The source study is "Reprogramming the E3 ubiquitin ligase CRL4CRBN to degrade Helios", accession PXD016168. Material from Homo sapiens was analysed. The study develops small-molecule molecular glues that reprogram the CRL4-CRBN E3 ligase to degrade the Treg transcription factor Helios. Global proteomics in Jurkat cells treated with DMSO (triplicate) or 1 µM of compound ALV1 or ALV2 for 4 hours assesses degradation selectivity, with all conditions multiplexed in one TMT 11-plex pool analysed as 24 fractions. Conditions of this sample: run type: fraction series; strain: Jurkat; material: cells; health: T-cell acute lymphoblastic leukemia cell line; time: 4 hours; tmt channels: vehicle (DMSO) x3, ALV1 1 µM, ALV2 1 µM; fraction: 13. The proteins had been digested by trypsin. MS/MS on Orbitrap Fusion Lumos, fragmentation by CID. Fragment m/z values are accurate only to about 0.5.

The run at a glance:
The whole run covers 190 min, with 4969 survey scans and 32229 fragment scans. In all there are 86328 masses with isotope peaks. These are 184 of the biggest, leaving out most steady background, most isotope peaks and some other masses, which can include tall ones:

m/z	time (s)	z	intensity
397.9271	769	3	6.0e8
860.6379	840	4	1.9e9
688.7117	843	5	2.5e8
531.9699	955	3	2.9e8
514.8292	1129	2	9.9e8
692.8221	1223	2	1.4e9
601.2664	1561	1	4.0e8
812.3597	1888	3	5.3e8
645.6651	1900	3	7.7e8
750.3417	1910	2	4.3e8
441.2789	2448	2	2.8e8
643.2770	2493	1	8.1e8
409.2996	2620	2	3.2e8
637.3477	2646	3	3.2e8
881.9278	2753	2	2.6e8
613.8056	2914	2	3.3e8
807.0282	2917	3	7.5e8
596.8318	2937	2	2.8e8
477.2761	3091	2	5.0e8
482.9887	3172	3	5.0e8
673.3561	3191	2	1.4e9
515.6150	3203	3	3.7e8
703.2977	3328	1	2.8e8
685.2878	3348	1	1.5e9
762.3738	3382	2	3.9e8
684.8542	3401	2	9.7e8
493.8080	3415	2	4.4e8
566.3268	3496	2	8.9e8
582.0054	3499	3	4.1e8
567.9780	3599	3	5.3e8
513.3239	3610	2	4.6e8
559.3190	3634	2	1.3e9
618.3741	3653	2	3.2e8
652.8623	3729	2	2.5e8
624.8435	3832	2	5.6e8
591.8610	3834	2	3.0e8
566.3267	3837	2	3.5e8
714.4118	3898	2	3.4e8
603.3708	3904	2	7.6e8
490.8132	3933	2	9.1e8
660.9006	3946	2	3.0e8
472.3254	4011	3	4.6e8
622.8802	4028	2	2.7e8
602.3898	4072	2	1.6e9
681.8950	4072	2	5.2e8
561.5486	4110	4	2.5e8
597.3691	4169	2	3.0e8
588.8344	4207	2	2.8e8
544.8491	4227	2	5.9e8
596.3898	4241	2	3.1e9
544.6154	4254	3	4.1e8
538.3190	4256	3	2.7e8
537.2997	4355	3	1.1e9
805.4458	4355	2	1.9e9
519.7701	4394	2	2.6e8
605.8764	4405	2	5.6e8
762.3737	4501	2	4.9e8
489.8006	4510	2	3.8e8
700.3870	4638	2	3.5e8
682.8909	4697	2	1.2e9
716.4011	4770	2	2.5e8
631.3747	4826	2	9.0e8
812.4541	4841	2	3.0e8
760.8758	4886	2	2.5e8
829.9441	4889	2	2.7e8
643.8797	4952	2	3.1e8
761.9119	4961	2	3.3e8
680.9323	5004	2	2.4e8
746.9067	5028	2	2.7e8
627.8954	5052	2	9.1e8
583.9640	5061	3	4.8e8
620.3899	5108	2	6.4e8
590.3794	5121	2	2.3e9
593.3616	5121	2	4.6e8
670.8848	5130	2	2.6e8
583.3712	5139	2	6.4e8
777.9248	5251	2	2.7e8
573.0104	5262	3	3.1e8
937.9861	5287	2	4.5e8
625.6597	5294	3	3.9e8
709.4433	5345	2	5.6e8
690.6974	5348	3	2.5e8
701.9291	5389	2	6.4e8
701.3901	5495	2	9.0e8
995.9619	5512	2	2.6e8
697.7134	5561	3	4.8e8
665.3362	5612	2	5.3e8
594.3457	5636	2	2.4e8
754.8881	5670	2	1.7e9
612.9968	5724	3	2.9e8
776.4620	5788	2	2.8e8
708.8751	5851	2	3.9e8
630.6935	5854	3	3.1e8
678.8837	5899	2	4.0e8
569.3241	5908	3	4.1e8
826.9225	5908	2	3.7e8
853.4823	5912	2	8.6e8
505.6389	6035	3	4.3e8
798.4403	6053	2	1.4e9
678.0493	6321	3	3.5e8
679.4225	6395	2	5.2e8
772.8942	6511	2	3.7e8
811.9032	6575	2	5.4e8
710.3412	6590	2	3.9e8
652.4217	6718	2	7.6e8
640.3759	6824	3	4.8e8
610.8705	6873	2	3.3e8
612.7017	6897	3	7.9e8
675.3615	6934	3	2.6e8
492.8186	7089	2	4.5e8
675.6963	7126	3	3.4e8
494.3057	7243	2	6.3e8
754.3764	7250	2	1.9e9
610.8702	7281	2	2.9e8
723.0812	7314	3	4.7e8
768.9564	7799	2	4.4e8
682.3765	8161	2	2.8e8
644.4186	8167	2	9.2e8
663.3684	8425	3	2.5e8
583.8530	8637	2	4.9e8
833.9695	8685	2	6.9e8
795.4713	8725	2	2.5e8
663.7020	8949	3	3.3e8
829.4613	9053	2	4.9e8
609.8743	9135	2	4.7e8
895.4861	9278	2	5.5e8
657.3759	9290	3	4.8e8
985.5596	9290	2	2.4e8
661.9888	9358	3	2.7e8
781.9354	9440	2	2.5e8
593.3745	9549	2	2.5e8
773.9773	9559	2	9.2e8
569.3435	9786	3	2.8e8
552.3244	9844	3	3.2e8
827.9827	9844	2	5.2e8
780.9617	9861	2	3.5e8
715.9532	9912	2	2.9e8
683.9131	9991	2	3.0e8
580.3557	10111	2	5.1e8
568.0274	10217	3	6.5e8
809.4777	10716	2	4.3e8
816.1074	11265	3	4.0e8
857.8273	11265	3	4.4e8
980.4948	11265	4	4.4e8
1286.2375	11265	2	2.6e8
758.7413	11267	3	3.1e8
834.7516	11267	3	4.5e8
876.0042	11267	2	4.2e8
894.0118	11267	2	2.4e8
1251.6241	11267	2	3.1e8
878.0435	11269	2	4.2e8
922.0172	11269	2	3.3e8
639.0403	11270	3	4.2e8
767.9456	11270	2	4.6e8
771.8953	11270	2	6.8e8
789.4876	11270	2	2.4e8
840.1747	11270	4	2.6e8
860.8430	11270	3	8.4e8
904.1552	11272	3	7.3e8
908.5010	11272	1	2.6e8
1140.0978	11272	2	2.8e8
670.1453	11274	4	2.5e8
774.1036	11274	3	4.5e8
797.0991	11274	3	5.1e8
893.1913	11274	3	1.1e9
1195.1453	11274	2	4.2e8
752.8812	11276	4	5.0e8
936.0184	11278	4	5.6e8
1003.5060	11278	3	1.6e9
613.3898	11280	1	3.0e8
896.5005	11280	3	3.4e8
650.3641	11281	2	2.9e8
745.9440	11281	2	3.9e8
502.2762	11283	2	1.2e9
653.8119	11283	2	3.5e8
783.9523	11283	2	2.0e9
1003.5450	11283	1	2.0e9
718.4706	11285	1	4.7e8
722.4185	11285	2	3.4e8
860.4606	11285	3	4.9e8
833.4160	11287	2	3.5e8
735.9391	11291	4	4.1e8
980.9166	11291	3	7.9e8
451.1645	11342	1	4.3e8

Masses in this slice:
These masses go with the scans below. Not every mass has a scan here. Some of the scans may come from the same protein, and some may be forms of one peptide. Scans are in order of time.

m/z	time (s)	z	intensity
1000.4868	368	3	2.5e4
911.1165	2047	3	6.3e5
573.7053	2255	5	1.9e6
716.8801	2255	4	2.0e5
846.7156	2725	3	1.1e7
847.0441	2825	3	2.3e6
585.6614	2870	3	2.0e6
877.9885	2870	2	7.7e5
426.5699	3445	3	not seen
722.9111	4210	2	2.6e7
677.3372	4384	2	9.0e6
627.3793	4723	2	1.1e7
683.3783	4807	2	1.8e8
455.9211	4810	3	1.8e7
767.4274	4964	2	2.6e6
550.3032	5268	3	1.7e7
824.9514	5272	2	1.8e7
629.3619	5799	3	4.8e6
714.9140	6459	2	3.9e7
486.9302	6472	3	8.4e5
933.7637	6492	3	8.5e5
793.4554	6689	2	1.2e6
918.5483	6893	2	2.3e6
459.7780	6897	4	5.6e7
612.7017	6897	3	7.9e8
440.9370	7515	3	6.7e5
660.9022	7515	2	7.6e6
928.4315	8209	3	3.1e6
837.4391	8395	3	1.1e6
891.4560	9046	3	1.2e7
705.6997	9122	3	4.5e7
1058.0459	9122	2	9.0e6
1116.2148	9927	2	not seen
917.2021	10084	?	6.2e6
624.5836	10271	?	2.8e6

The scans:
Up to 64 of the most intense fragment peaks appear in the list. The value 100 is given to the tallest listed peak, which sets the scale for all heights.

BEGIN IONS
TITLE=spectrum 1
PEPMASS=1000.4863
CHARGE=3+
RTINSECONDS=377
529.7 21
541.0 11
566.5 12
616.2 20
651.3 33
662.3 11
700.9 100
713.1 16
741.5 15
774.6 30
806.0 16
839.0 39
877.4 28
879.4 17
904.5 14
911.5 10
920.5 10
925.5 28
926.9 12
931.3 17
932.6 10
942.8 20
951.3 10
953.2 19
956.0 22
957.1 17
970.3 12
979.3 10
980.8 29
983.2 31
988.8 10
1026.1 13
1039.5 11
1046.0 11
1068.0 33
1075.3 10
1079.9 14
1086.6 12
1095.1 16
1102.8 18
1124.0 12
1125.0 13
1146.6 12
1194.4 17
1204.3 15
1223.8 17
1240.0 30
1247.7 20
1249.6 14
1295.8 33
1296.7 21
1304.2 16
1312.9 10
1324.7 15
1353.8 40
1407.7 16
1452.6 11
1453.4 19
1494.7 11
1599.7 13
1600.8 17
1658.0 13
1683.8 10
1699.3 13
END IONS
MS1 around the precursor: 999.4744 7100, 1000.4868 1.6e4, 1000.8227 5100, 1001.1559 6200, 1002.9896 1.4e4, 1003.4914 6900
Peak labels: 1194.4 is y(11)+, 1452.6 is y(13)+ +EE, 1599.7 is y(14)+ +F, 529.7 is b(6)++, 651.3 is b(9)++ +TAA, 700.9 is b(10)++ +V, 774.6 is b(11)++ +F, 839.0 is b(12)++ +E, 1068.0 is b(17)++, 1125.0 is b(18)++ +D, 1295.8 is b(21)++ +DLL, 925.5 is b(5)-H2O+
Candidate: (tmt)-DK(tmt)PSGDTAAVFEEGGDVDDLLDM(diox)I
Confidence in the match: very low
Source protein: X-ray repair cross-complementing protein 5 (XRCC5, P13010), if the peptide is right

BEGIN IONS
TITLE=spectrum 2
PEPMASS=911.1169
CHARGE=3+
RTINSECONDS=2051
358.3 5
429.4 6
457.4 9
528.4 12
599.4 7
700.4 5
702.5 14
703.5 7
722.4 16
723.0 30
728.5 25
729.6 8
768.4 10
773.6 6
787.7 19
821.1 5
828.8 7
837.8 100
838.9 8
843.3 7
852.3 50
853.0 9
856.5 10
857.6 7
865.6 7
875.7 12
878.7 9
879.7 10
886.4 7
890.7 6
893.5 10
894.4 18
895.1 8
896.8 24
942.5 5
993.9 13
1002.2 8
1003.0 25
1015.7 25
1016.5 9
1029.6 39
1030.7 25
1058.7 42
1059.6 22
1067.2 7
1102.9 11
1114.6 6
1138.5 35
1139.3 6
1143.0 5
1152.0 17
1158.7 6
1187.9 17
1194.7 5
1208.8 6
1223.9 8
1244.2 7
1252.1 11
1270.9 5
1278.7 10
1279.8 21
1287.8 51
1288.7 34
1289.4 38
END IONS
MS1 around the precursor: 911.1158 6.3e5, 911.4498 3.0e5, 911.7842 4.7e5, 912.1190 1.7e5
Peak labels: 702.5 is y(7)+, 1029.6 is y(10)+ +PTE, 1158.7 is y(11)+ +E, 1287.8 is y(12)+ +E, 722.4 is y(13)++ +R, 837.8 is y(15)++ +TE, 895.1 is y(16)++ +D, 1067.2 is y(20)++, 1102.9 is y(21)++ +A, 1138.5 is y(22)++ +A, 1187.9 is y(23)++ +V, 358.3 is b(2)+ +(tmt)-GA, 457.4 is b(3)+ +V, 528.4 is b(4)+ +A, 599.4 is b(5)+ +A, 728.5 is b(6)+ +E, 856.5 is b(8)+ +GA, 1058.7 is b(10)+ +SD, 787.7 is b(14)++, 852.3 is b(15)++ +E, 1015.7 is b(18)++ +PTE, 1152.0 is b(21)++ +SQG, 429.4 is a(3)+, 703.5 is y(7)+ M+1, 729.6 is b(6)+ M+1, 857.6 is b(8)+ M+1, 1059.6 is b(10)+ M+1
Candidate: (tmt)-GAVAAEGASDTEREEPTESQGLAAR
Confidence in the match: very high
Source protein: PHD and RING finger domain-containing protein 1 (PHRF1, Q9P1Y6)

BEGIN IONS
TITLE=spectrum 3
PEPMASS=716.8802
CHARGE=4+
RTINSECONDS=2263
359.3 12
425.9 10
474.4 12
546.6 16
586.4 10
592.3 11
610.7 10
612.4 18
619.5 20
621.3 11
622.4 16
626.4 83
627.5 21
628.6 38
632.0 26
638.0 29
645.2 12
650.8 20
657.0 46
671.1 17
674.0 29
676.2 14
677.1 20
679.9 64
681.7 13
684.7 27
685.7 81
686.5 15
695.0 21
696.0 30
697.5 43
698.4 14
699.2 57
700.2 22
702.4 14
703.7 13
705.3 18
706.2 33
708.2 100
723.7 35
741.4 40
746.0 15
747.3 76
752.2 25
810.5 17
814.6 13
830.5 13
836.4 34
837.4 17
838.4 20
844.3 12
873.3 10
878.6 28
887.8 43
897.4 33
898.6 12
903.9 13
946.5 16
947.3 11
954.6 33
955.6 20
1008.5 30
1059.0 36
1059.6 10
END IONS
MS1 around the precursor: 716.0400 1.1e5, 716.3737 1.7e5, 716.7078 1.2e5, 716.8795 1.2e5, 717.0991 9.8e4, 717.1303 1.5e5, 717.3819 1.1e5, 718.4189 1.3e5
Peak labels: 626.4 is y(6)+, 697.5 is y(7)+ +A, 810.5 is y(8)+ +L, 897.4 is y(9)+ +S, 954.6 is y(10)+ +G, 546.6 is y(11)++ +H, 814.6 is y(17)++, 1059.0 is y(22)++, 706.2 is y(22)+++, 612.4 is b(4)+, 425.9 is b(6)++ +HT, 619.5 is b(10)++, 752.2 is b(13)++ +PPA, 844.3 is b(15)++ +PS, 887.8 is b(16)++ +S, 657.0 is b(18)+++ +HG, 685.7 is b(19)+++ +S, 723.7 is b(20)+++ +L, 747.3 is b(21)+++ +A, 359.3 is y(3)+ or b(1)+, 836.4 is y(26)+++ or b(24)+++, 627.5 is y(6)+ M+1, 698.4 is y(7)+ M+1, 898.6 is y(9)+ M+1, 955.6 is y(10)+ M+1
Candidate: (tmt)-EPGVHTGSSRPPAPSSHGSLAPLGPSR
Confidence in the match: very high
Source protein: PHD and RING finger domain-containing protein 1 (PHRF1, Q9P1Y6)

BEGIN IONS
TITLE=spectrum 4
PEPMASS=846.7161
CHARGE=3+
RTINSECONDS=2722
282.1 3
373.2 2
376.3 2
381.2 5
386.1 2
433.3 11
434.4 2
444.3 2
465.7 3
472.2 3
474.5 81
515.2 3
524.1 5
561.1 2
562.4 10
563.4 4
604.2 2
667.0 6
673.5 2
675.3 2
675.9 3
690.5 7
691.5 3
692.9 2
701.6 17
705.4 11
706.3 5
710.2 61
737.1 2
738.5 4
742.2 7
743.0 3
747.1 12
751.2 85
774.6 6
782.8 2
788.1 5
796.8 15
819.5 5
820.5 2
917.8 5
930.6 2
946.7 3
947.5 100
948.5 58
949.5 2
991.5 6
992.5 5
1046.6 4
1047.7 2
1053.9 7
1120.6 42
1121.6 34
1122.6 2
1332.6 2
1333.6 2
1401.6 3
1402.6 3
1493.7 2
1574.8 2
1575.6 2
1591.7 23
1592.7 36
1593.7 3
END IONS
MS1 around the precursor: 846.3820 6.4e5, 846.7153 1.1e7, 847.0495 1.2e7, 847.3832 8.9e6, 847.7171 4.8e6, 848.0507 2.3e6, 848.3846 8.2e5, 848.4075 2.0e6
Peak labels: 376.3 is y(1)+ +K(tmt), 433.3 is y(2)+ +G, 562.4 is y(3)+ +E, 690.5 is y(4)+ +Q, 947.5 is y(6)+ +PC(cam), 474.5 is y(6)++, 1046.6 is y(7)+ +V, 524.1 is y(7)++, 710.2 is y(10)++ +PDC(cam), 774.6 is y(11)++ +E, 705.4 is b(4)+, 819.5 is b(5)+ +N, 991.5 is b(7)+ +GD, 1120.6 is b(8)+ +E, 1332.6 is b(10)+ +PD, 667.0 is b(10)++, 747.1 is b(11)++ +C(cam), 1591.7 is b(12)+ +V, 796.8 is b(12)++, 673.5 is y(4)-NH3+, 701.6 is y(10)-NH3++, 434.4 is y(2)+ M+1, 563.4 is y(3)+ M+1, 691.5 is y(4)+ M+1, 706.3 is b(4)+ M+1, 820.5 is b(5)+ M+1, 948.5 is y(6)+ M+1, 992.5 is b(7)+ M+1, 1047.7 is y(7)+ M+1, 1121.6 is b(8)+ M+1
Candidate: (tmt)-DC(cam)TVNGDEPDC(cam)VPC(cam)QEGK(tmt)
Confidence in the match: very high
Source protein: Tumor necrosis factor receptor superfamily member 6 (FAS, P25445)

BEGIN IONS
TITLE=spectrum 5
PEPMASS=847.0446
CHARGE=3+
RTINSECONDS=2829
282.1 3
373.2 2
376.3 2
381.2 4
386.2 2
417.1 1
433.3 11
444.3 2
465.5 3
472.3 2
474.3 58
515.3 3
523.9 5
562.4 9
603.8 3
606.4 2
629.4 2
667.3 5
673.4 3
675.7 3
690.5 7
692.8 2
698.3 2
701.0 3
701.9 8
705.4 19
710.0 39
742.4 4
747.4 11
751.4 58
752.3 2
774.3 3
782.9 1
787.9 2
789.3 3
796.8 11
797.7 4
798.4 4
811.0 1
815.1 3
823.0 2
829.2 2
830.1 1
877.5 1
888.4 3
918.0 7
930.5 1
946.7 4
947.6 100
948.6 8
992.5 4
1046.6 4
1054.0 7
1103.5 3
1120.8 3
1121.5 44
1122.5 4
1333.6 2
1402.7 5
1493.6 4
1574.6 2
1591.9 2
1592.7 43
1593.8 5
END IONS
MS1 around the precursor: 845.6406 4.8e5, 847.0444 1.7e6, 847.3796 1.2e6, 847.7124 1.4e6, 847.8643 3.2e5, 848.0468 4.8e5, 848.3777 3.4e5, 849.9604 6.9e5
Against scan 4, this peptide measures about 0.99 Da heavier. Shared peaks include that scan's y(2)+, y(3)+, y(4)+, y(6)+, y(6)++, y(7)+, y(7)++ and y(10)++.
Peak labels: 433.3 is y(2)+ +GK(tmt), 562.4 is y(3)+ +E, 690.5 is y(4)+ +Q, 947.6 is y(6)+ +PC(cam), 474.3 is y(6)++, 1046.6 is y(7)+ +V, 523.9 is y(7)++, 603.8 is y(8)++ +C(cam), 710.0 is y(10)++ +PD, 918.0 is y(14)++, 705.4 is b(4)+, 877.5 is b(6)+ +N(deam)G, 992.5 is b(7)+ +D, 1121.5 is b(8)+ +E, 1333.6 is b(10)+ +PD, 667.3 is b(10)++, 1493.6 is b(11)+ +C(cam), 747.4 is b(11)++, 1592.7 is b(12)+ +V, 796.8 is b(12)++, 1054.0 is b(16)++, 673.4 is y(4)-NH3+, 701.0 is y(10)-H2O++, 1103.5 is b(8)-H2O+, 1574.6 is b(12)-H2O+, 948.6 is y(6)+ M+1, 1122.5 is b(8)+ M+1, 1593.8 is b(12)+ M+1
Candidate: (tmt)-DC(cam)TVN(deam)GDEPDC(cam)VPC(cam)QEGK(tmt)
Confidence in the match: high
Source protein: Tumor necrosis factor receptor superfamily member 6 (FAS, P25445)

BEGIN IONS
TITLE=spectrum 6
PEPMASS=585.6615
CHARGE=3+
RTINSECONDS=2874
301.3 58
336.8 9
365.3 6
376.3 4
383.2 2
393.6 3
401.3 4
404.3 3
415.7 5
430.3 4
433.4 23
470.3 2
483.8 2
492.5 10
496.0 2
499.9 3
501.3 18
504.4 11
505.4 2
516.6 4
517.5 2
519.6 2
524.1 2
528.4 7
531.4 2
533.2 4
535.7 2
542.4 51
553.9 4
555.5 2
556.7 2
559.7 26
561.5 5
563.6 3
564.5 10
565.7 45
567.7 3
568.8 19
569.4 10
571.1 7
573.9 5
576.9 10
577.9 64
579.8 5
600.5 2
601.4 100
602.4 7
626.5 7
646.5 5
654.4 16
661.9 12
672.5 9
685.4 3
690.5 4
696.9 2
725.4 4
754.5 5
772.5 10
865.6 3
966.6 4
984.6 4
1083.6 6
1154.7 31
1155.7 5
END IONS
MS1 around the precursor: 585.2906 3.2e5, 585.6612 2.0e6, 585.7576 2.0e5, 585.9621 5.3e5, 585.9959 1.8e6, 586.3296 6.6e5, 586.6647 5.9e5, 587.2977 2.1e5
Peak labels: 376.3 is y(1)+ +K(tmt), 433.4 is y(2)+ +G, 504.4 is y(3)+ +A, 601.4 is y(4)+ +P, 672.5 is y(5)+ +A, 336.8 is y(5)++, 492.5 is y(8)++ +PDV, 301.3 is b(1)+ +(tmt)-A, 430.3 is b(2)+ +E, 501.3 is b(3)+ +A, 685.4 is b(5)+ +PS, 772.5 is b(6)+ +S, 984.6 is b(8)+ +PD, 1083.6 is b(9)+ +V, 542.4 is b(9)++, 1154.7 is b(10)+ +A, 577.9 is b(10)++, 626.5 is b(11)++ +P, 661.9 is b(12)++ +A, 690.5 is b(13)++ +G, 568.8 is b(10)-H2O++, 654.4 is y(12)-H2O++ or y(5)-H2O+, 505.4 is y(3)+ M+1, 602.4 is y(4)+ M+1, 1155.7 is b(10)+ M+1
Candidate: (tmt)-AEAPSSPDVAPAGK(tmt)
Confidence in the match: very high
Source protein: PHD and RING finger domain-containing protein 1 (PHRF1, Q9P1Y6)

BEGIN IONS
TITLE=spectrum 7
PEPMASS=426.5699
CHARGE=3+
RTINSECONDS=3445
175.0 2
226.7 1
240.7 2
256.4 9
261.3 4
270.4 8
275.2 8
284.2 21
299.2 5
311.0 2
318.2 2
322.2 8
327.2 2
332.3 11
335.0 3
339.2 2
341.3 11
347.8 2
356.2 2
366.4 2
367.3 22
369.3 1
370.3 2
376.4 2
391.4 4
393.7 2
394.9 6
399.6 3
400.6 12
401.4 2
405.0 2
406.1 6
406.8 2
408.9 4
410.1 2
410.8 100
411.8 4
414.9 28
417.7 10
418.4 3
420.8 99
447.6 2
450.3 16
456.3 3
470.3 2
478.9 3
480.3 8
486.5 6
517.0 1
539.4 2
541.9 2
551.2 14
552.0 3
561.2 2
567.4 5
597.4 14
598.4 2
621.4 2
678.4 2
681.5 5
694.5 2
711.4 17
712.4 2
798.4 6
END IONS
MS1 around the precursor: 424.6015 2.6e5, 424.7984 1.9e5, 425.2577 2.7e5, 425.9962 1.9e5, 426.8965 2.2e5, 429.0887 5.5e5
Peak labels: 322.2 is y(2)+ +FR, 450.3 is y(3)+ +Q, 597.4 is y(4)+ +F, 299.2 is y(4)++, 711.4 is y(5)+ +N, 798.4 is y(6)+ +S, 456.3 is y(7)++ +L, 367.3 is b(1)+ +(tmt)-H, 480.3 is b(2)+ +L, 567.4 is b(3)+ +S, 284.2 is b(3)++, 681.5 is b(4)+ +N, 341.3 is b(4)++, 414.9 is b(5)++ +F, 478.9 is b(6)++ +Q, 332.3 is b(4)-H2O++, 539.4 is a(3)+, 420.8 is prec-H2O+++, 598.4 is y(4)+ M+1, 712.4 is y(5)+ M+1
Candidate: (tmt)-HLSNFQFR
Confidence in the match: very high
Source protein: Nuclear cap-binding protein subunit 1 (NCBP1, Q09161)

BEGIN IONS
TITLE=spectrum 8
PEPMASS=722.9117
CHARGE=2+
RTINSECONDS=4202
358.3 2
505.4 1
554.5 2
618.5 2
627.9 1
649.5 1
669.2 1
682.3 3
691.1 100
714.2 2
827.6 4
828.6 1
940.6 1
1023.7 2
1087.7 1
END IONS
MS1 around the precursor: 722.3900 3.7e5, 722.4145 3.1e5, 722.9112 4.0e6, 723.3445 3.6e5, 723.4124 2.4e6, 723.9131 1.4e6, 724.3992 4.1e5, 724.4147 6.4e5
Peak labels: 827.6 is y(7)+, 358.3 is b(1)+ +(tmt)-Q, 618.5 is b(3)+ +M(ox)L, 714.2 is prec-H2O++
Candidate: (tmt)-QM(ox)LPLNTNIR
Confidence in the match: high
Source protein: Exportin-1 (XPO1, O14980)

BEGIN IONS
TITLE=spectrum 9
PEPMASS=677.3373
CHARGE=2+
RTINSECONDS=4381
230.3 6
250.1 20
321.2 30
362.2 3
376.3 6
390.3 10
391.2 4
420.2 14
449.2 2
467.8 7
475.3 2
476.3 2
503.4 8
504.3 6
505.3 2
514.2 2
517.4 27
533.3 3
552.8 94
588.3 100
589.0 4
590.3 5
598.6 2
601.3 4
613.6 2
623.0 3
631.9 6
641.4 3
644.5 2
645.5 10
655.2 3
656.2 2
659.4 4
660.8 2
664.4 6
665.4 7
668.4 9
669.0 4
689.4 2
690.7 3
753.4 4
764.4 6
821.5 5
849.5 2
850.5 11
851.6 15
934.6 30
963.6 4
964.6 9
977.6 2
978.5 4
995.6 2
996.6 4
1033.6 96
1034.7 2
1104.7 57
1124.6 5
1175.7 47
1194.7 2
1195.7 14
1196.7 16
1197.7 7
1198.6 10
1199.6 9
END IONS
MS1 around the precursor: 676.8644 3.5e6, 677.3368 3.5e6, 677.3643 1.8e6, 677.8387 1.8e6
Peak labels: 250.1 is y(2)+ +AC(cam), 321.2 is y(3)+ +A, 420.2 is y(4)+ +V, 533.3 is y(5)+ +L, 753.4 is y(7)+ +YG, 995.6 is y(10)+ +GGQ, 601.3 is b(4)+, 764.4 is b(5)+ +Y, 821.5 is b(6)+ +G, 934.6 is b(7)+ +L, 1033.6 is b(8)+ +V, 1104.7 is b(9)+ +A, 1175.7 is b(10)+ +A, 978.5 is y(10)-NH3+, 668.4 is prec-H2O++, 1034.7 is b(8)+ M+1
Candidate: (tmt)-EGGQYGLVAAC(cam)
Confidence in the match: very high
Source protein: Trifunctional enzyme subunit beta, mitochondrial (HADHB, P55084)

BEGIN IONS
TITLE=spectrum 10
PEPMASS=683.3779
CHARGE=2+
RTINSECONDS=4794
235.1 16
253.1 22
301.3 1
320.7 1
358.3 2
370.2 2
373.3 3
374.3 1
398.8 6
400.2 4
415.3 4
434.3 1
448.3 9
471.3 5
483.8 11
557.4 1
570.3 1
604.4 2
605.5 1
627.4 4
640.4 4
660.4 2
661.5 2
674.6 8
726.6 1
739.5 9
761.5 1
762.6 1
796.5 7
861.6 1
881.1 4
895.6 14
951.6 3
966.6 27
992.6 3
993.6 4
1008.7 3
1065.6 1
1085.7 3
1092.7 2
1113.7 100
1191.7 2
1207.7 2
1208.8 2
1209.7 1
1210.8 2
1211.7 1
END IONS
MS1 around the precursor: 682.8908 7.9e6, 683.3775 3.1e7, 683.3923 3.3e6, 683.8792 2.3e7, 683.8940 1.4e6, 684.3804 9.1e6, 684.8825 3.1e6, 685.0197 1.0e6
Peak labels: 253.1 is y(2)+ +PH, 400.2 is y(3)+ +F, 471.3 is y(4)+ +A, 627.4 is y(6)+ +GV, 951.6 is y(9)+ +PQV, 415.3 is b(2)+ +(tmt)-AN, 640.4 is b(4)+ +PQ, 739.5 is b(5)+ +V, 796.5 is b(6)+ +G, 895.6 is b(7)+ +V, 966.6 is b(8)+ +A, 1113.7 is b(9)+ +F, 1210.8 is b(10)+ +P, 235.1 is y(2)-H2O+, 1085.7 is a(9)+, 674.6 is prec-H2O++, 1211.7 is b(10)+ M+1
Candidate: (tmt)-ANPQVGVAFPH
Confidence in the match: very high
Source protein: X-ray repair cross-complementing protein 5 (XRCC5, P13010)

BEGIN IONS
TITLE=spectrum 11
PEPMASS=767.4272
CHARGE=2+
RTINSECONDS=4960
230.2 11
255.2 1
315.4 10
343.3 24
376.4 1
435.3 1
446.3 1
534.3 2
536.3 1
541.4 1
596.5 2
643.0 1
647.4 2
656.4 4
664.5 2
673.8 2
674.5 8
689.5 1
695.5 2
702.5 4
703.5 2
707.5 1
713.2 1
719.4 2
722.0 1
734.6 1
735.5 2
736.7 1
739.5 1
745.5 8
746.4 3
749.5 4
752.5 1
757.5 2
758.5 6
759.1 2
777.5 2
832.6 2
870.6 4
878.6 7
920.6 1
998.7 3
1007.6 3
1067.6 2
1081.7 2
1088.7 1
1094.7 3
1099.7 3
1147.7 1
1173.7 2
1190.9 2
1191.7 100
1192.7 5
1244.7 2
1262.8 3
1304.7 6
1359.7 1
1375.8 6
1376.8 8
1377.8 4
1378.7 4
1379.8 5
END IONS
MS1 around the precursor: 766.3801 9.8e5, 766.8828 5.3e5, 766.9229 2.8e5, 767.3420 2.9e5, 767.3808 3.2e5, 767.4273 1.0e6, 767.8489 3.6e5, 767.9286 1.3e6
Peak labels: 435.3 is y(3)+ +YPR, 878.6 is y(7)+, 1007.6 is y(8)+ +E, 1094.7 is y(9)+ +S, 1191.7 is y(10)+ +P, 343.3 is b(1)+ +(tmt)-L, 656.4 is b(4)+ +PSE, 757.5 is b(5)+ +T, 870.6 is b(6)+ +I, 998.7 is b(7)+ +Q, 1099.7 is b(8)+ +T, 1262.8 is b(9)+ +Y, 1244.7 is b(9)-H2O+, 315.4 is a(1)+, 758.5 is prec-H2O++, 1192.7 is y(10)+ M+1
Candidate: (tmt)-LPSETIQTYPR
Confidence in the match: very high
Source protein: Lysine-rich coiled-coil protein 1 (KRCC1, Q9NPI7)

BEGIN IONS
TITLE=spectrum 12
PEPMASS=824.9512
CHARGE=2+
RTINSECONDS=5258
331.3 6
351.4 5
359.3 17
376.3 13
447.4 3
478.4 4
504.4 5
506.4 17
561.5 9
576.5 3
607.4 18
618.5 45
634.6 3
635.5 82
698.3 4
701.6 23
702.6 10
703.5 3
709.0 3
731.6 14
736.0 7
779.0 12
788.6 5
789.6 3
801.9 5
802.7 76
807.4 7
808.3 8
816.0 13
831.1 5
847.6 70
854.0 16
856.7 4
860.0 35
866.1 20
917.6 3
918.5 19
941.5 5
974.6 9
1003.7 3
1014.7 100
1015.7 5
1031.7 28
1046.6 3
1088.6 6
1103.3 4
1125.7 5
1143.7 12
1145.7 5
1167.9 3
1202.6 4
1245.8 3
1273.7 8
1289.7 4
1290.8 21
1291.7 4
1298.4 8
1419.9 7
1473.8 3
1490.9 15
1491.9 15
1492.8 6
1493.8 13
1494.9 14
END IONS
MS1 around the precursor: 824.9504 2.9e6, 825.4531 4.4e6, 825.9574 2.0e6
Peak labels: 376.3 is y(1)+ +K(tmt), 447.4 is y(2)+ +A, 504.4 is y(3)+ +G, 561.5 is y(4)+ +G, 618.5 is y(5)+ +G, 731.6 is y(6)+ +I, 802.7 is y(7)+ +A, 917.6 is y(8)+ +D, 1014.7 is y(9)+ +P, 1143.7 is y(10)+ +E, 1290.8 is y(11)+ +F, 359.3 is b(1)+ +(tmt)-E, 506.4 is b(2)+ +F, 635.5 is b(3)+ +E, 847.6 is b(5)+ +PD, 918.5 is b(6)+ +A, 1031.7 is b(7)+ +I, 1088.6 is b(8)+ +G, 1145.7 is b(9)+ +G, 1202.6 is b(10)+ +G, 1273.7 is b(11)+ +A, 1125.7 is y(10)-H2O+, 331.3 is a(1)+, 478.4 is a(2)+, 607.4 is a(3)+, 1003.7 is a(7)+, 1245.8 is a(11)+, 816.0 is prec-H2O++, 1015.7 is y(9)+ M+1, 1291.7 is y(11)+ M+1
Candidate: (tmt)-EFEPDAIGGGAK(tmt)
Confidence in the match: very high
Source protein: Sec1 family domain-containing protein 2 (SCFD2, Q8WU76)

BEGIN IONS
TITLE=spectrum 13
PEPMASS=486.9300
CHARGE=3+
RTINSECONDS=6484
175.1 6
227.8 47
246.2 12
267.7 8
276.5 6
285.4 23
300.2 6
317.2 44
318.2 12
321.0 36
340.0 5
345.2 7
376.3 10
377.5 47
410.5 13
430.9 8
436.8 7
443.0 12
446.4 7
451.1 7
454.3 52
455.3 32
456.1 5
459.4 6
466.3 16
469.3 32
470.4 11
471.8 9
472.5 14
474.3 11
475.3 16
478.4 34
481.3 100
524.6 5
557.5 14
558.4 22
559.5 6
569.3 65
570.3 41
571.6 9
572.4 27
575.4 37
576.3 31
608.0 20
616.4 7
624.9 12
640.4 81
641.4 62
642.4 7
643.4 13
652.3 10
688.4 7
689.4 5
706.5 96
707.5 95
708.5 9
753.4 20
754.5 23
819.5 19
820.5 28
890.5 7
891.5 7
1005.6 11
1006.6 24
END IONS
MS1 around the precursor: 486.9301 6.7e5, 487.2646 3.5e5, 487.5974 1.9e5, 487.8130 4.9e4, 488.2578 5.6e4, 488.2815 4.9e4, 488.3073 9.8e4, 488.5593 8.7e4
Peak labels: 175.1 is y(1)+ +R, 246.2 is y(2)+ +A, 317.2 is y(3)+ +A, 454.3 is y(4)+ +H, 227.8 is y(4)++, 569.3 is y(5)+ +D, 285.4 is y(5)++, 640.4 is y(6)+ +A, 321.0 is y(6)++, 753.4 is y(7)+ +L, 377.5 is y(7)++, 443.0 is y(8)++ +M, 474.3 is b(2)+ +(tmt)-IM, 575.4 is b(3)+ +T, 706.5 is b(4)+ +M, 819.5 is b(5)+ +L, 410.5 is b(5)++, 890.5 is b(6)+ +A, 1005.6 is b(7)+ +D, 300.2 is y(3)-NH3+, 557.5 is b(3)-H2O+, 688.4 is b(4)-H2O+, 436.8 is b(6)-H2O++, 446.4 is a(2)+, 481.3 is prec-H2O+++
Candidate: (tmt)-IMTMLADHAAR
Confidence in the match: very high
Source protein: Exportin-1 (XPO1, O14980)

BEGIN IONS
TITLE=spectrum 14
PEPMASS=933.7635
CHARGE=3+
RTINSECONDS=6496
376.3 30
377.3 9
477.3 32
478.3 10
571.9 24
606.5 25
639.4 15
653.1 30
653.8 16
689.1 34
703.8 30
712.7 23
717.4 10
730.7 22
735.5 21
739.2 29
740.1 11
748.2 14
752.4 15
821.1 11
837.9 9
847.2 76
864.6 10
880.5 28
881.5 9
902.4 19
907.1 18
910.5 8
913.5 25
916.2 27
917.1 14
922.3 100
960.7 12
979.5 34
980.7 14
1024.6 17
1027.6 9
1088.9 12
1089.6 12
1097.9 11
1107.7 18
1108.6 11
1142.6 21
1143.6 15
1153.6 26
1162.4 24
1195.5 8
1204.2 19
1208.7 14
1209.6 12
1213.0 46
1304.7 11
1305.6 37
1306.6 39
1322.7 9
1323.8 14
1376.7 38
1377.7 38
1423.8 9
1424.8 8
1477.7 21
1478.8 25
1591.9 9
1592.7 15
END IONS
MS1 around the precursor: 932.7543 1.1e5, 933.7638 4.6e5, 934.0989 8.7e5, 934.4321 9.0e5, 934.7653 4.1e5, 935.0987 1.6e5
Peak labels: 376.3 is y(1)+ +K(tmt), 477.3 is y(2)+ +T, 606.5 is y(3)+ +E, 735.5 is y(4)+ +E, 864.6 is y(5)+ +E, 979.5 is y(6)+ +D, 1107.7 is y(7)+ +Q, 1208.7 is y(8)+ +T, 1322.7 is y(9)+ +N, 1423.8 is y(10)+ +T, 712.7 is y(10)++, 748.2 is y(11)++ +A, 960.7 is y(14)++ +M(ox)DY, 1024.6 is y(15)++ +Q, 1204.2 is y(18)++ +DML, 639.4 is b(3)+ +(tmt)-YDM, 752.4 is b(4)+ +L, 880.5 is b(5)+ +Q, 1027.6 is b(6)+ +M(ox), 1142.6 is b(7)+ +D, 1305.6 is b(8)+ +Y, 1376.7 is b(9)+ +A, 689.1 is b(9)++, 1477.7 is b(10)+ +T, 1591.9 is b(11)+ +N, 847.2 is b(12)++ +T, 910.5 is b(13)++ +Q, 1089.6 is y(7)-H2O+, 1304.7 is y(9)-H2O+, 377.3 is y(1)+ M+1, 478.3 is y(2)+ M+1, 881.5 is b(5)+ M+1, 980.7 is y(6)+ M+1, 1108.6 is y(7)+ M+1, 1143.6 is b(7)+ M+1, 1209.6 is y(8)+ M+1, 1377.7 is b(9)+ M+1, 1424.8 is y(10)+ M+1
Candidate: (tmt)-YDMLQM(ox)DYATNTQDEEETK(tmt)
Confidence in the match: very high
Source protein: Poly [ADP-ribose] polymerase 2 (PARP2, Q9UGN5)

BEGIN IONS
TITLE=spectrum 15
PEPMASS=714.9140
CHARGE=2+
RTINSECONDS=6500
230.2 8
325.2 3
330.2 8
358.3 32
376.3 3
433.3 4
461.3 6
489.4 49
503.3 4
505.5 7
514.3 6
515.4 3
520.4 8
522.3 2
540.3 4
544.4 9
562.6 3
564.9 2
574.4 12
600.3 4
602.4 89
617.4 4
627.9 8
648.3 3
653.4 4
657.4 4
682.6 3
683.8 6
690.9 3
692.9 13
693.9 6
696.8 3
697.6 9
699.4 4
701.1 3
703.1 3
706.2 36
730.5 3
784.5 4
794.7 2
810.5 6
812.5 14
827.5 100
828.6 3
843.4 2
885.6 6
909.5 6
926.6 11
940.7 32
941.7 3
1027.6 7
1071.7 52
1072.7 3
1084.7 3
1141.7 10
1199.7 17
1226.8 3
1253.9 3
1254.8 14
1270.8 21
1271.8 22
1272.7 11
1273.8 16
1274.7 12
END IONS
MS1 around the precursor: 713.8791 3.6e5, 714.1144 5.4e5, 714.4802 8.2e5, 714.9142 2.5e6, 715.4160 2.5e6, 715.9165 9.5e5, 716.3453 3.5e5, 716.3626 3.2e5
Against scan 8, the neutral mass is about 16.00 Da lighter. The peaks in common include that scan's b(1)+ and y(7)+. Moved by the same mass: scan 8's b(3)+ to 602.4.
Peak labels: 503.3 is y(4)+, 617.4 is y(5)+ +N, 730.5 is y(6)+ +L, 827.5 is y(7)+ +P, 940.7 is y(8)+ +L, 1071.7 is y(9)+ +M, 358.3 is b(1)+ +(tmt)-Q, 489.4 is b(2)+ +M, 602.4 is b(3)+ +L, 699.4 is b(4)+ +P, 812.5 is b(5)+ +L, 926.6 is b(6)+ +N, 1027.6 is b(7)+ +T, 1141.7 is b(8)+ +N, 1254.8 is b(9)+ +I, 600.3 is y(5)-NH3+, 810.5 is y(7)-NH3+, 682.6 is b(4)-NH3+, 794.7 is b(5)-H2O+, 330.2 is a(1)+, 461.3 is a(2)+, 574.4 is a(3)+, 784.5 is a(5)+, 1226.8 is a(9)+, 706.2 is prec-H2O++, 828.6 is y(7)+ M+1, 941.7 is y(8)+ M+1, 1072.7 is y(9)+ M+1
Candidate: (tmt)-QMLPLNTNIR
Confidence in the match: very high
Source protein: Exportin-1 (XPO1, O14980)

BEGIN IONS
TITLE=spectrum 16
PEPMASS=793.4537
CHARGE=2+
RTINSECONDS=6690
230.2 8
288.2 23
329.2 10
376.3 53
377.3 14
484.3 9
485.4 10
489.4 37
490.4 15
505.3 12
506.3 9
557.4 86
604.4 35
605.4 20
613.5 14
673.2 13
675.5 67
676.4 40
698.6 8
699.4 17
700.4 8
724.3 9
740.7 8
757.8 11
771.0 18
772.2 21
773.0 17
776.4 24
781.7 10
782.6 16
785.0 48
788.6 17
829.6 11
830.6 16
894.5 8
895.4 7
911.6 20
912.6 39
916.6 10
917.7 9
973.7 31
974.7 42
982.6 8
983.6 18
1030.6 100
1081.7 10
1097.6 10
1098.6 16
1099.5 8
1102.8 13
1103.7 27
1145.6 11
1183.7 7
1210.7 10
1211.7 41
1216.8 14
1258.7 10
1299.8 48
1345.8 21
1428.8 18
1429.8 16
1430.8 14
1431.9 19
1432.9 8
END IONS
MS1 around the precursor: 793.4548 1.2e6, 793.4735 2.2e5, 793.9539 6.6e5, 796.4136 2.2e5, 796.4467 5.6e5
Peak labels: 376.3 is y(1)+ +K(tmt), 489.4 is y(2)+ +L, 604.4 is y(3)+ +D, 675.5 is y(4)+ +A, 788.6 is y(5)+ +I, 916.6 is y(6)+ +Q, 973.7 is y(7)+ +G, 1102.8 is y(8)+ +E, 673.2 is y(10)++ +EL, 484.3 is b(4)+, 613.5 is b(5)+ +E, 911.6 is b(8)+ +GQI, 982.6 is b(9)+ +A, 1097.6 is b(10)+ +D, 1210.7 is b(11)+ +L, 894.5 is b(8)-NH3+, 377.3 is y(1)+ M+1, 490.4 is y(2)+ M+1
Candidate: LQELEGQIADLK(tmt)
Confidence in the match: very high
Source protein: Chromosome-associated kinesin KIF4A (KIF4A, O95239) (or a close relative)

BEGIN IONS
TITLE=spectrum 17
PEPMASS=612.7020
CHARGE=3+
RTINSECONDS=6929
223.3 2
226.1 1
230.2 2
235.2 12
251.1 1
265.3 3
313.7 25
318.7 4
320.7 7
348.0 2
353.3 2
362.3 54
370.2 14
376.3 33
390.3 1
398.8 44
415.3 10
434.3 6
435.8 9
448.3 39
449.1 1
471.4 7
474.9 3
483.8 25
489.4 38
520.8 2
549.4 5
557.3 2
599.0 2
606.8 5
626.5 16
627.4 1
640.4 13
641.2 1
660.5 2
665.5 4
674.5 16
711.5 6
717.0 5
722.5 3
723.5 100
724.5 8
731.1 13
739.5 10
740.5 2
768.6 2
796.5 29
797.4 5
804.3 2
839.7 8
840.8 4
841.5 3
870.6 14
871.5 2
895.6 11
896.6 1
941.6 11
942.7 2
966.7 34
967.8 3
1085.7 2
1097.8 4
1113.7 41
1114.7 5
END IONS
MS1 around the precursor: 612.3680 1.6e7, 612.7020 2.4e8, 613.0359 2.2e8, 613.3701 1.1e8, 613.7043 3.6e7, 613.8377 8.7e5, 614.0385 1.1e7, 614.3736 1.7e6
Against scan 10, the neutral mass is about 470.34 Da heavier. Recurring here: scan 10's b(2)+, b(4)+, b(5)+, b(6)+, b(7)+, b(8)+ and b(9)+. Shifted by that mass: scan 10's y(2)+ to 723.5 (y(4)+ here), y(3)+ to 870.6 (y(5)+ here), y(4)+ to 941.6 (y(6)+ here), y(6)+ to 1097.8 (y(8)+ here).
Peak labels: 376.3 is y(1)+ +K(tmt), 489.4 is y(2)+ +I, 626.5 is y(3)+ +H, 313.7 is y(3)++, 723.5 is y(4)+ +P, 362.3 is y(4)++, 870.6 is y(5)+ +F, 435.8 is y(5)++, 941.6 is y(6)+ +A, 520.8 is y(7)++ +V, 1097.8 is y(8)+ +G, 549.4 is y(8)++, 415.3 is b(2)+ +(tmt)-AN, 640.4 is b(4)+ +PQ, 739.5 is b(5)+ +V, 370.2 is b(5)++, 796.5 is b(6)+ +G, 398.8 is b(6)++, 895.6 is b(7)+ +V, 448.3 is b(7)++, 966.7 is b(8)+ +A, 483.8 is b(8)++, 1113.7 is b(9)+ +F, 674.5 is b(11)++ +PH, 731.1 is b(12)++ +I, 665.5 is b(11)-H2O++, 606.8 is prec-H2O+++, 627.4 is y(3)+ M+1, 641.2 is b(4)+ M+1, 724.5 is y(4)+ M+1, 740.5 is b(5)+ M+1, 797.4 is b(6)+ M+1, 871.5 is y(5)+ M+1, 896.6 is b(7)+ M+1, 942.7 is y(6)+ M+1, 967.8 is b(8)+ M+1, 1114.7 is b(9)+ M+1
Candidate: (tmt)-ANPQVGVAFPHIK(tmt)
Confidence in the match: very high
Source protein: X-ray repair cross-complementing protein 5 (XRCC5, P13010)

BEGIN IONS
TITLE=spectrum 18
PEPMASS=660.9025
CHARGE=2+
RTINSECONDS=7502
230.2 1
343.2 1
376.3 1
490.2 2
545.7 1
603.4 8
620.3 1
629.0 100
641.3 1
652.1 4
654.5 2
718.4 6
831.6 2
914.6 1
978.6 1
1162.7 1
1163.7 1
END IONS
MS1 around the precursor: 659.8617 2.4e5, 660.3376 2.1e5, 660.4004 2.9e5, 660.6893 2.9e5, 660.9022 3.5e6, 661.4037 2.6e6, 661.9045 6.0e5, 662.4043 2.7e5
Peak labels: 376.3 is y(1)+ +K(tmt), 343.2 is b(1)+ +(tmt)-L, 652.1 is prec-H2O++
Candidate: (tmt)-LM(ox)LDLNK(tmt)
Confidence in the match: high
Source protein: Trifunctional enzyme subunit beta, mitochondrial (HADHB, P55084)

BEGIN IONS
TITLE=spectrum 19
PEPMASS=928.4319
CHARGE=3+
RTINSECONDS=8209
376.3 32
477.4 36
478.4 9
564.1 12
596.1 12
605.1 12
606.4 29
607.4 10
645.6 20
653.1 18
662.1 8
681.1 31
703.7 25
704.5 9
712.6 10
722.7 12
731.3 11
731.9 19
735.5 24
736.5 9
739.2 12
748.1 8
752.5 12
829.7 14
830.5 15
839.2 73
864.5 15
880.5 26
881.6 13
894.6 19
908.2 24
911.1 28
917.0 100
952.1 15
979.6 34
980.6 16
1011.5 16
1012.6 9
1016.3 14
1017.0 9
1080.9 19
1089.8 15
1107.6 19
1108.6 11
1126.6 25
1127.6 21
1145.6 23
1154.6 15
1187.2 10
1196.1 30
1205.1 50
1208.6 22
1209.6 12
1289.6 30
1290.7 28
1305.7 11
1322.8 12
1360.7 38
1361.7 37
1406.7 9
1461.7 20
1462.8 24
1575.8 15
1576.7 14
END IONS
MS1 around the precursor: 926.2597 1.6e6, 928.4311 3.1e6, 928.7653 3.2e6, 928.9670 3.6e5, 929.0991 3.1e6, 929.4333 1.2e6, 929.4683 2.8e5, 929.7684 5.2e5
Compared with scan 14, the neutral mass is about 15.99 Da lighter. Recurring here: scan 14's y(4)+, y(5)+, y(6)+, y(7)+, y(8)+, y(9)+, y(10)++ and y(11)++. Shifted by that mass, divided by the ion's charge: scan 14's b(6)+ to 1011.5, b(7)+ to 1126.6, b(8)+ to 1289.6, b(9)+ to 1360.7, b(9)++ to 681.1.
Peak labels: 376.3 is y(1)+ +K(tmt), 477.4 is y(2)+ +T, 606.4 is y(3)+ +E, 735.5 is y(4)+ +E, 864.5 is y(5)+ +E, 979.6 is y(6)+ +D, 1107.6 is y(7)+ +Q, 1208.6 is y(8)+ +T, 605.1 is y(8)++, 1322.8 is y(9)+ +N, 662.1 is y(9)++, 712.6 is y(10)++ +T, 748.1 is y(11)++ +A, 829.7 is y(12)++ +Y, 1196.1 is y(18)++, 752.5 is b(4)+, 880.5 is b(5)+ +Q, 1011.5 is b(6)+ +M, 1126.6 is b(7)+ +D, 1289.6 is b(8)+ +Y, 1360.7 is b(9)+ +A, 681.1 is b(9)++, 1461.7 is b(10)+ +T, 731.3 is b(10)++, 1575.8 is b(11)+ +N, 839.2 is b(12)++ +T, 1089.8 is b(16)++, 1305.7 is y(9)-NH3+, 1406.7 is y(10)-NH3+, 1187.2 is y(18)-H2O++, 478.4 is y(2)+ M+1, 607.4 is y(3)+ M+1, 736.5 is y(4)+ M+1, 881.6 is b(5)+ M+1, 980.6 is y(6)+ M+1, 1012.6 is b(6)+ M+1, 1127.6 is b(7)+ M+1, 1209.6 is y(8)+ M+1, 1290.7 is b(8)+ M+1, 1361.7 is b(9)+ M+1, 1576.7 is b(11)+ M+1
Candidate: (tmt)-YDMLQMDYATNTQDEEETK(tmt)
Confidence in the match: very high
Source protein: Poly [ADP-ribose] polymerase 2 (PARP2, Q9UGN5)

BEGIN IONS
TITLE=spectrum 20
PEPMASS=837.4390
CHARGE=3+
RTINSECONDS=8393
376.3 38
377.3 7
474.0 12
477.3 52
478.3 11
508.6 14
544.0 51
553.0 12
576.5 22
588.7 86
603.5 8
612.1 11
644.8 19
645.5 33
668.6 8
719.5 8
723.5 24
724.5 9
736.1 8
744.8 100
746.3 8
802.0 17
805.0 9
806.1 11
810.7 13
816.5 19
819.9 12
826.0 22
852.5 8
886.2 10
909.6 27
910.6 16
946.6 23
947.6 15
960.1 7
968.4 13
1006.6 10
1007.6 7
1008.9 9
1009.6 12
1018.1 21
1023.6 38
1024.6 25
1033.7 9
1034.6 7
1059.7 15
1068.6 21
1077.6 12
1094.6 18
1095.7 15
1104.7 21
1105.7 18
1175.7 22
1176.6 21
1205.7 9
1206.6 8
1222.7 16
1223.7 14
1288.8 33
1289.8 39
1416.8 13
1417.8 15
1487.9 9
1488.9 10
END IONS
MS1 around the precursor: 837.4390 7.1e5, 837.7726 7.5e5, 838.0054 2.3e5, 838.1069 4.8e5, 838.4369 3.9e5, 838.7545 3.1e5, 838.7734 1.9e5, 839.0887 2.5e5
Peak labels: 376.3 is y(1)+ +K(tmt), 477.3 is y(2)+ +T, 576.5 is y(3)+ +V, 723.5 is y(4)+ +M(ox), 852.5 is y(5)+ +E, 909.6 is y(6)+ +G, 1023.6 is y(7)+ +N, 1094.6 is y(8)+ +A, 1222.7 is y(9)+ +Q, 612.1 is y(9)++, 668.6 is y(10)++ +I, 719.5 is b(4)+, 946.6 is b(6)+ +NI, 474.0 is b(6)++, 1033.7 is b(7)+ +S, 1104.7 is b(8)+ +A, 1175.7 is b(9)+ +A, 588.7 is b(9)++, 1288.8 is b(10)+ +I, 644.8 is b(10)++, 1416.8 is b(11)+ +Q, 1487.9 is b(12)+ +A, 744.8 is b(12)++, 1006.6 is y(7)-NH3+, 1077.6 is y(8)-NH3+, 1205.7 is y(9)-NH3+, 816.5 is b(5)-NH3+, 377.3 is y(1)+ M+1, 478.3 is y(2)+ M+1, 724.5 is y(4)+ M+1, 910.6 is y(6)+ M+1, 947.6 is b(6)+ M+1, 1007.6 is y(7)-NH3+ M+1, 1024.6 is y(7)+ M+1, 1095.7 is y(8)+ M+1, 1105.7 is b(8)+ M+1, 1176.6 is b(9)+ M+1, 1206.6 is y(9)-NH3+ M+1, 1223.7 is y(9)+ M+1, 1488.9 is b(12)+ M+1
Candidate: (tmt)-C(cam)LSENISAAIQANGEM(ox)VTK(tmt)
Confidence in the match: very high
Source protein: Exportin-1 (XPO1, O14980)

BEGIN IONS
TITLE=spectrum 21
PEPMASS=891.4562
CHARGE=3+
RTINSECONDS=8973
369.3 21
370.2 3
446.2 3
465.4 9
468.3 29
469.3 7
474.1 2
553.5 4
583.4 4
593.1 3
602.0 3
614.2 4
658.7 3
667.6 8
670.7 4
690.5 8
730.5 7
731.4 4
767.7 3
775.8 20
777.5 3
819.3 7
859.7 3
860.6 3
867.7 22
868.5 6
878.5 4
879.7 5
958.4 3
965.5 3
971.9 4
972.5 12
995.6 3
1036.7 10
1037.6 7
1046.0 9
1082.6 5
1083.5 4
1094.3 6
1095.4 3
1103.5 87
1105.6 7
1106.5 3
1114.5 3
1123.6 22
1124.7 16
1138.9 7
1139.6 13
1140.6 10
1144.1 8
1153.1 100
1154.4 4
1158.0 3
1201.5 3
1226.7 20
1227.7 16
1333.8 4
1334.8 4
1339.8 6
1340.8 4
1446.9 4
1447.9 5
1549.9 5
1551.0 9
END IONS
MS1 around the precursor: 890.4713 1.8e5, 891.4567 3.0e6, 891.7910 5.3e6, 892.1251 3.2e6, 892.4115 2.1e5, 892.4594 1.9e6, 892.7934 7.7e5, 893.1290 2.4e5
Peak labels: 369.3 is y(3)+ +PPR, 468.3 is y(4)+ +V, 583.4 is y(5)+ +D, 730.5 is y(6)+ +F, 867.7 is y(7)+ +H, 995.6 is y(8)+ +Q, 1082.6 is y(9)+ +S, 1139.6 is y(10)+ +G, 1226.7 is y(11)+ +S, 614.2 is y(11)++, 1339.8 is y(12)+ +L, 670.7 is y(12)++, 1549.9 is y(14)+ +PL, 775.8 is y(14)++, 446.2 is b(2)+ +(tmt)-ES, 690.5 is b(4)+ +PF, 777.5 is b(5)+ +S, 878.5 is b(6)+ +T, 965.5 is b(7)+ +S, 1036.7 is b(8)+ +A, 1123.6 is b(9)+ +S, 1333.8 is b(11)+ +PL, 667.6 is b(11)++, 1446.9 is b(12)+ +L, 1046.0 is b(18)++, 1103.5 is b(19)++ +D, 370.2 is y(3)+ M+1, 469.3 is y(4)+ M+1, 731.4 is y(6)+ M+1, 1037.6 is b(8)+ M+1, 1083.5 is y(9)+ M+1, 1124.7 is b(9)+ M+1, 1140.6 is y(10)+ M+1, 1227.7 is y(11)+ M+1, 1334.8 is b(11)+ M+1, 1340.8 is y(12)+ M+1
Candidate: (tmt)-ESPFSTSASPLLSGSQHFDVPPR
Confidence in the match: very high
Source protein: Exportin-1 (XPO1, O14980)

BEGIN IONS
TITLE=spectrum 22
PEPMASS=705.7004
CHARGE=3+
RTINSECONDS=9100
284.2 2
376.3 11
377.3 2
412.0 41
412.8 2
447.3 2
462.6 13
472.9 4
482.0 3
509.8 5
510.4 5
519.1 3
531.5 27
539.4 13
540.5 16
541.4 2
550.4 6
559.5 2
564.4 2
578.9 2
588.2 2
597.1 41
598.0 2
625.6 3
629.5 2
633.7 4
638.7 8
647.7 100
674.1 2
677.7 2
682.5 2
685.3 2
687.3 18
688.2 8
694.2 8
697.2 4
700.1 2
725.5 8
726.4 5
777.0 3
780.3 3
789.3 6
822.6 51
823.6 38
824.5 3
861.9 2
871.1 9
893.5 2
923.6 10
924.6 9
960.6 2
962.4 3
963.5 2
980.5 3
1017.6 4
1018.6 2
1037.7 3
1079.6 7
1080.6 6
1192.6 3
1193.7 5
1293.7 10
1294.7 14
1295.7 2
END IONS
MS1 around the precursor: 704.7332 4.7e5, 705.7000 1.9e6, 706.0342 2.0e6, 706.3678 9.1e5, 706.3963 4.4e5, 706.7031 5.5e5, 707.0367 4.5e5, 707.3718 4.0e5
Peak labels: 376.3 is y(1)+ +K(tmt), 539.4 is y(2)+ +Y, 725.5 is y(3)+ +W, 822.6 is y(4)+ +P, 412.0 is y(4)++, 923.6 is y(5)+ +T, 462.6 is y(5)++, 893.5 is b(6)+, 980.5 is b(7)+ +S, 1079.6 is b(8)+ +V, 540.5 is b(8)++, 1192.6 is b(9)+ +L, 597.1 is b(9)++, 1293.7 is b(10)+ +T, 647.7 is b(10)++, 962.4 is b(7)-H2O+, 531.5 is b(8)-H2O++, 687.3 is b(11)-H2O++ or b(11)-NH3++, 377.3 is y(1)+ M+1
Candidate: (tmt)-C(cam)ETDGTSVLTPWYK(tmt)
Confidence in the match: very high
Source protein: Nuclear cap-binding protein subunit 1 (NCBP1, Q09161)

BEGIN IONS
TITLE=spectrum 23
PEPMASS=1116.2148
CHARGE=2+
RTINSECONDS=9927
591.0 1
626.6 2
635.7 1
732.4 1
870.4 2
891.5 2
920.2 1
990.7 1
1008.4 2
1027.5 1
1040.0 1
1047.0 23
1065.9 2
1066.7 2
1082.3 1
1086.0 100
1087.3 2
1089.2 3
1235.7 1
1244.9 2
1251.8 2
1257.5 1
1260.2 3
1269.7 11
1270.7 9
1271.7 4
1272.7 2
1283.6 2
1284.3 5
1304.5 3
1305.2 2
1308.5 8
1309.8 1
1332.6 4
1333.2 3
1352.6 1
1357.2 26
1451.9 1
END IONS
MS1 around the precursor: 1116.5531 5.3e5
Peak labels: no assignments
Candidate: none found

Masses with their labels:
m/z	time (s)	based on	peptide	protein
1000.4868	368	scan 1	(tmt)-DK(tmt)PSGDTAAVFEEGGDVDDLLDM(diox)I (only a guess)	XRCC5, if the peptide is right
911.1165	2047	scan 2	(tmt)-GAVAAEGASDTEREEPTESQGLAAR	PHRF1
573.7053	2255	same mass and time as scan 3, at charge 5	(tmt)-EPGVHTGSSRPPAPSSHGSLAPLGPSR	PHRF1
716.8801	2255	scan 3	(tmt)-EPGVHTGSSRPPAPSSHGSLAPLGPSR	PHRF1
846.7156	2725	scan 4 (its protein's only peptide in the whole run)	(tmt)-DC(cam)TVNGDEPDC(cam)VPC(cam)QEGK(tmt)	FAS (rests on one peptide)
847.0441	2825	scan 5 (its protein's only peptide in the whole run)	(tmt)-DC(cam)TVN(deam)GDEPDC(cam)VPC(cam)QEGK(tmt)	FAS (rests on one peptide)
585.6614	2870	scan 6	(tmt)-AEAPSSPDVAPAGK(tmt)	PHRF1
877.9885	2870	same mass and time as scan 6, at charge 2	(tmt)-AEAPSSPDVAPAGK(tmt)	PHRF1
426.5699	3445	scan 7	(tmt)-HLSNFQFR	NCBP1
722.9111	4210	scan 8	(tmt)-QM(ox)LPLNTNIR	XPO1
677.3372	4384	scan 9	(tmt)-EGGQYGLVAAC(cam)	HADHB
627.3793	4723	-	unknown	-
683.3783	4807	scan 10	(tmt)-ANPQVGVAFPH	XRCC5
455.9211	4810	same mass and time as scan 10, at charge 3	(tmt)-ANPQVGVAFPH	XRCC5
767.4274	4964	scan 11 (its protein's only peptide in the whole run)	(tmt)-LPSETIQTYPR	KRCC1 (rests on one peptide)
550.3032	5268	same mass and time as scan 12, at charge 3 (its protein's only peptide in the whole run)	(tmt)-EFEPDAIGGGAK(tmt)	SCFD2 (rests on one peptide)
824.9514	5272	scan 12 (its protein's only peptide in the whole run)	(tmt)-EFEPDAIGGGAK(tmt)	SCFD2 (rests on one peptide)
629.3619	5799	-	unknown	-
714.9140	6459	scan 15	(tmt)-QMLPLNTNIR	XPO1
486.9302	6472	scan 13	(tmt)-IMTMLADHAAR	XPO1
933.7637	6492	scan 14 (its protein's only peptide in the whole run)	(tmt)-YDMLQM(ox)DYATNTQDEEETK(tmt)	PARP2 (rests on one peptide)
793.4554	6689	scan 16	LQELEGQIADLK(tmt)	KIF4A (or a close relative)
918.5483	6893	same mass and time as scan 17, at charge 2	(tmt)-ANPQVGVAFPHIK(tmt)	XRCC5
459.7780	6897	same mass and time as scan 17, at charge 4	(tmt)-ANPQVGVAFPHIK(tmt)	XRCC5
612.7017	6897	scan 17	(tmt)-ANPQVGVAFPHIK(tmt)	XRCC5
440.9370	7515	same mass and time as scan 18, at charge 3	(tmt)-LM(ox)LDLNK(tmt)	HADHB
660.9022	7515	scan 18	(tmt)-LM(ox)LDLNK(tmt)	HADHB
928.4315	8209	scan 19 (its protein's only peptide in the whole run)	(tmt)-YDMLQMDYATNTQDEEETK(tmt)	PARP2 (rests on one peptide)
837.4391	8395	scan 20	(tmt)-C(cam)LSENISAAIQANGEM(ox)VTK(tmt)	XPO1
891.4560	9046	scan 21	(tmt)-ESPFSTSASPLLSGSQHFDVPPR	XPO1
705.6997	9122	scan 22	(tmt)-C(cam)ETDGTSVLTPWYK(tmt)	NCBP1
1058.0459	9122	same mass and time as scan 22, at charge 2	(tmt)-C(cam)ETDGTSVLTPWYK(tmt)	NCBP1
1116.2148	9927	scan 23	unknown	-
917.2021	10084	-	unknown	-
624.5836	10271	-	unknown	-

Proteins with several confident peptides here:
- Scans 2, 3 and 6: 3 peptides of PHD and RING finger domain-containing protein 1 (PHRF1, Q9P1Y6). These scans cover residues 740-766, 907-931 and 1355-1368 of its 1649 residues.
- Scans 7 and 22: 2 peptides of Nuclear cap-binding protein subunit 1 (NCBP1, Q09161). These scans cover residues 420-427 and 728-741 of its 790 residues.
- Scans 8, 13, 15, 20 and 21: 4 peptides of Exportin-1 (XPO1, O14980). These scans cover residues 4-14, 296-305, 383-405 and 723-741 of its 1071 residues.
- Scans 9 and 18: 2 peptides of Trifunctional enzyme subunit beta, mitochondrial (HADHB, P55084). These scans cover residues 182-188 and 448-458 of its 474 residues.
- Scans 10 and 17: 2 peptides of X-ray repair cross-complementing protein 5 (XRCC5, P13010). These scans cover residues 401-413 of its 732 residues. Scan 1 may belong here too.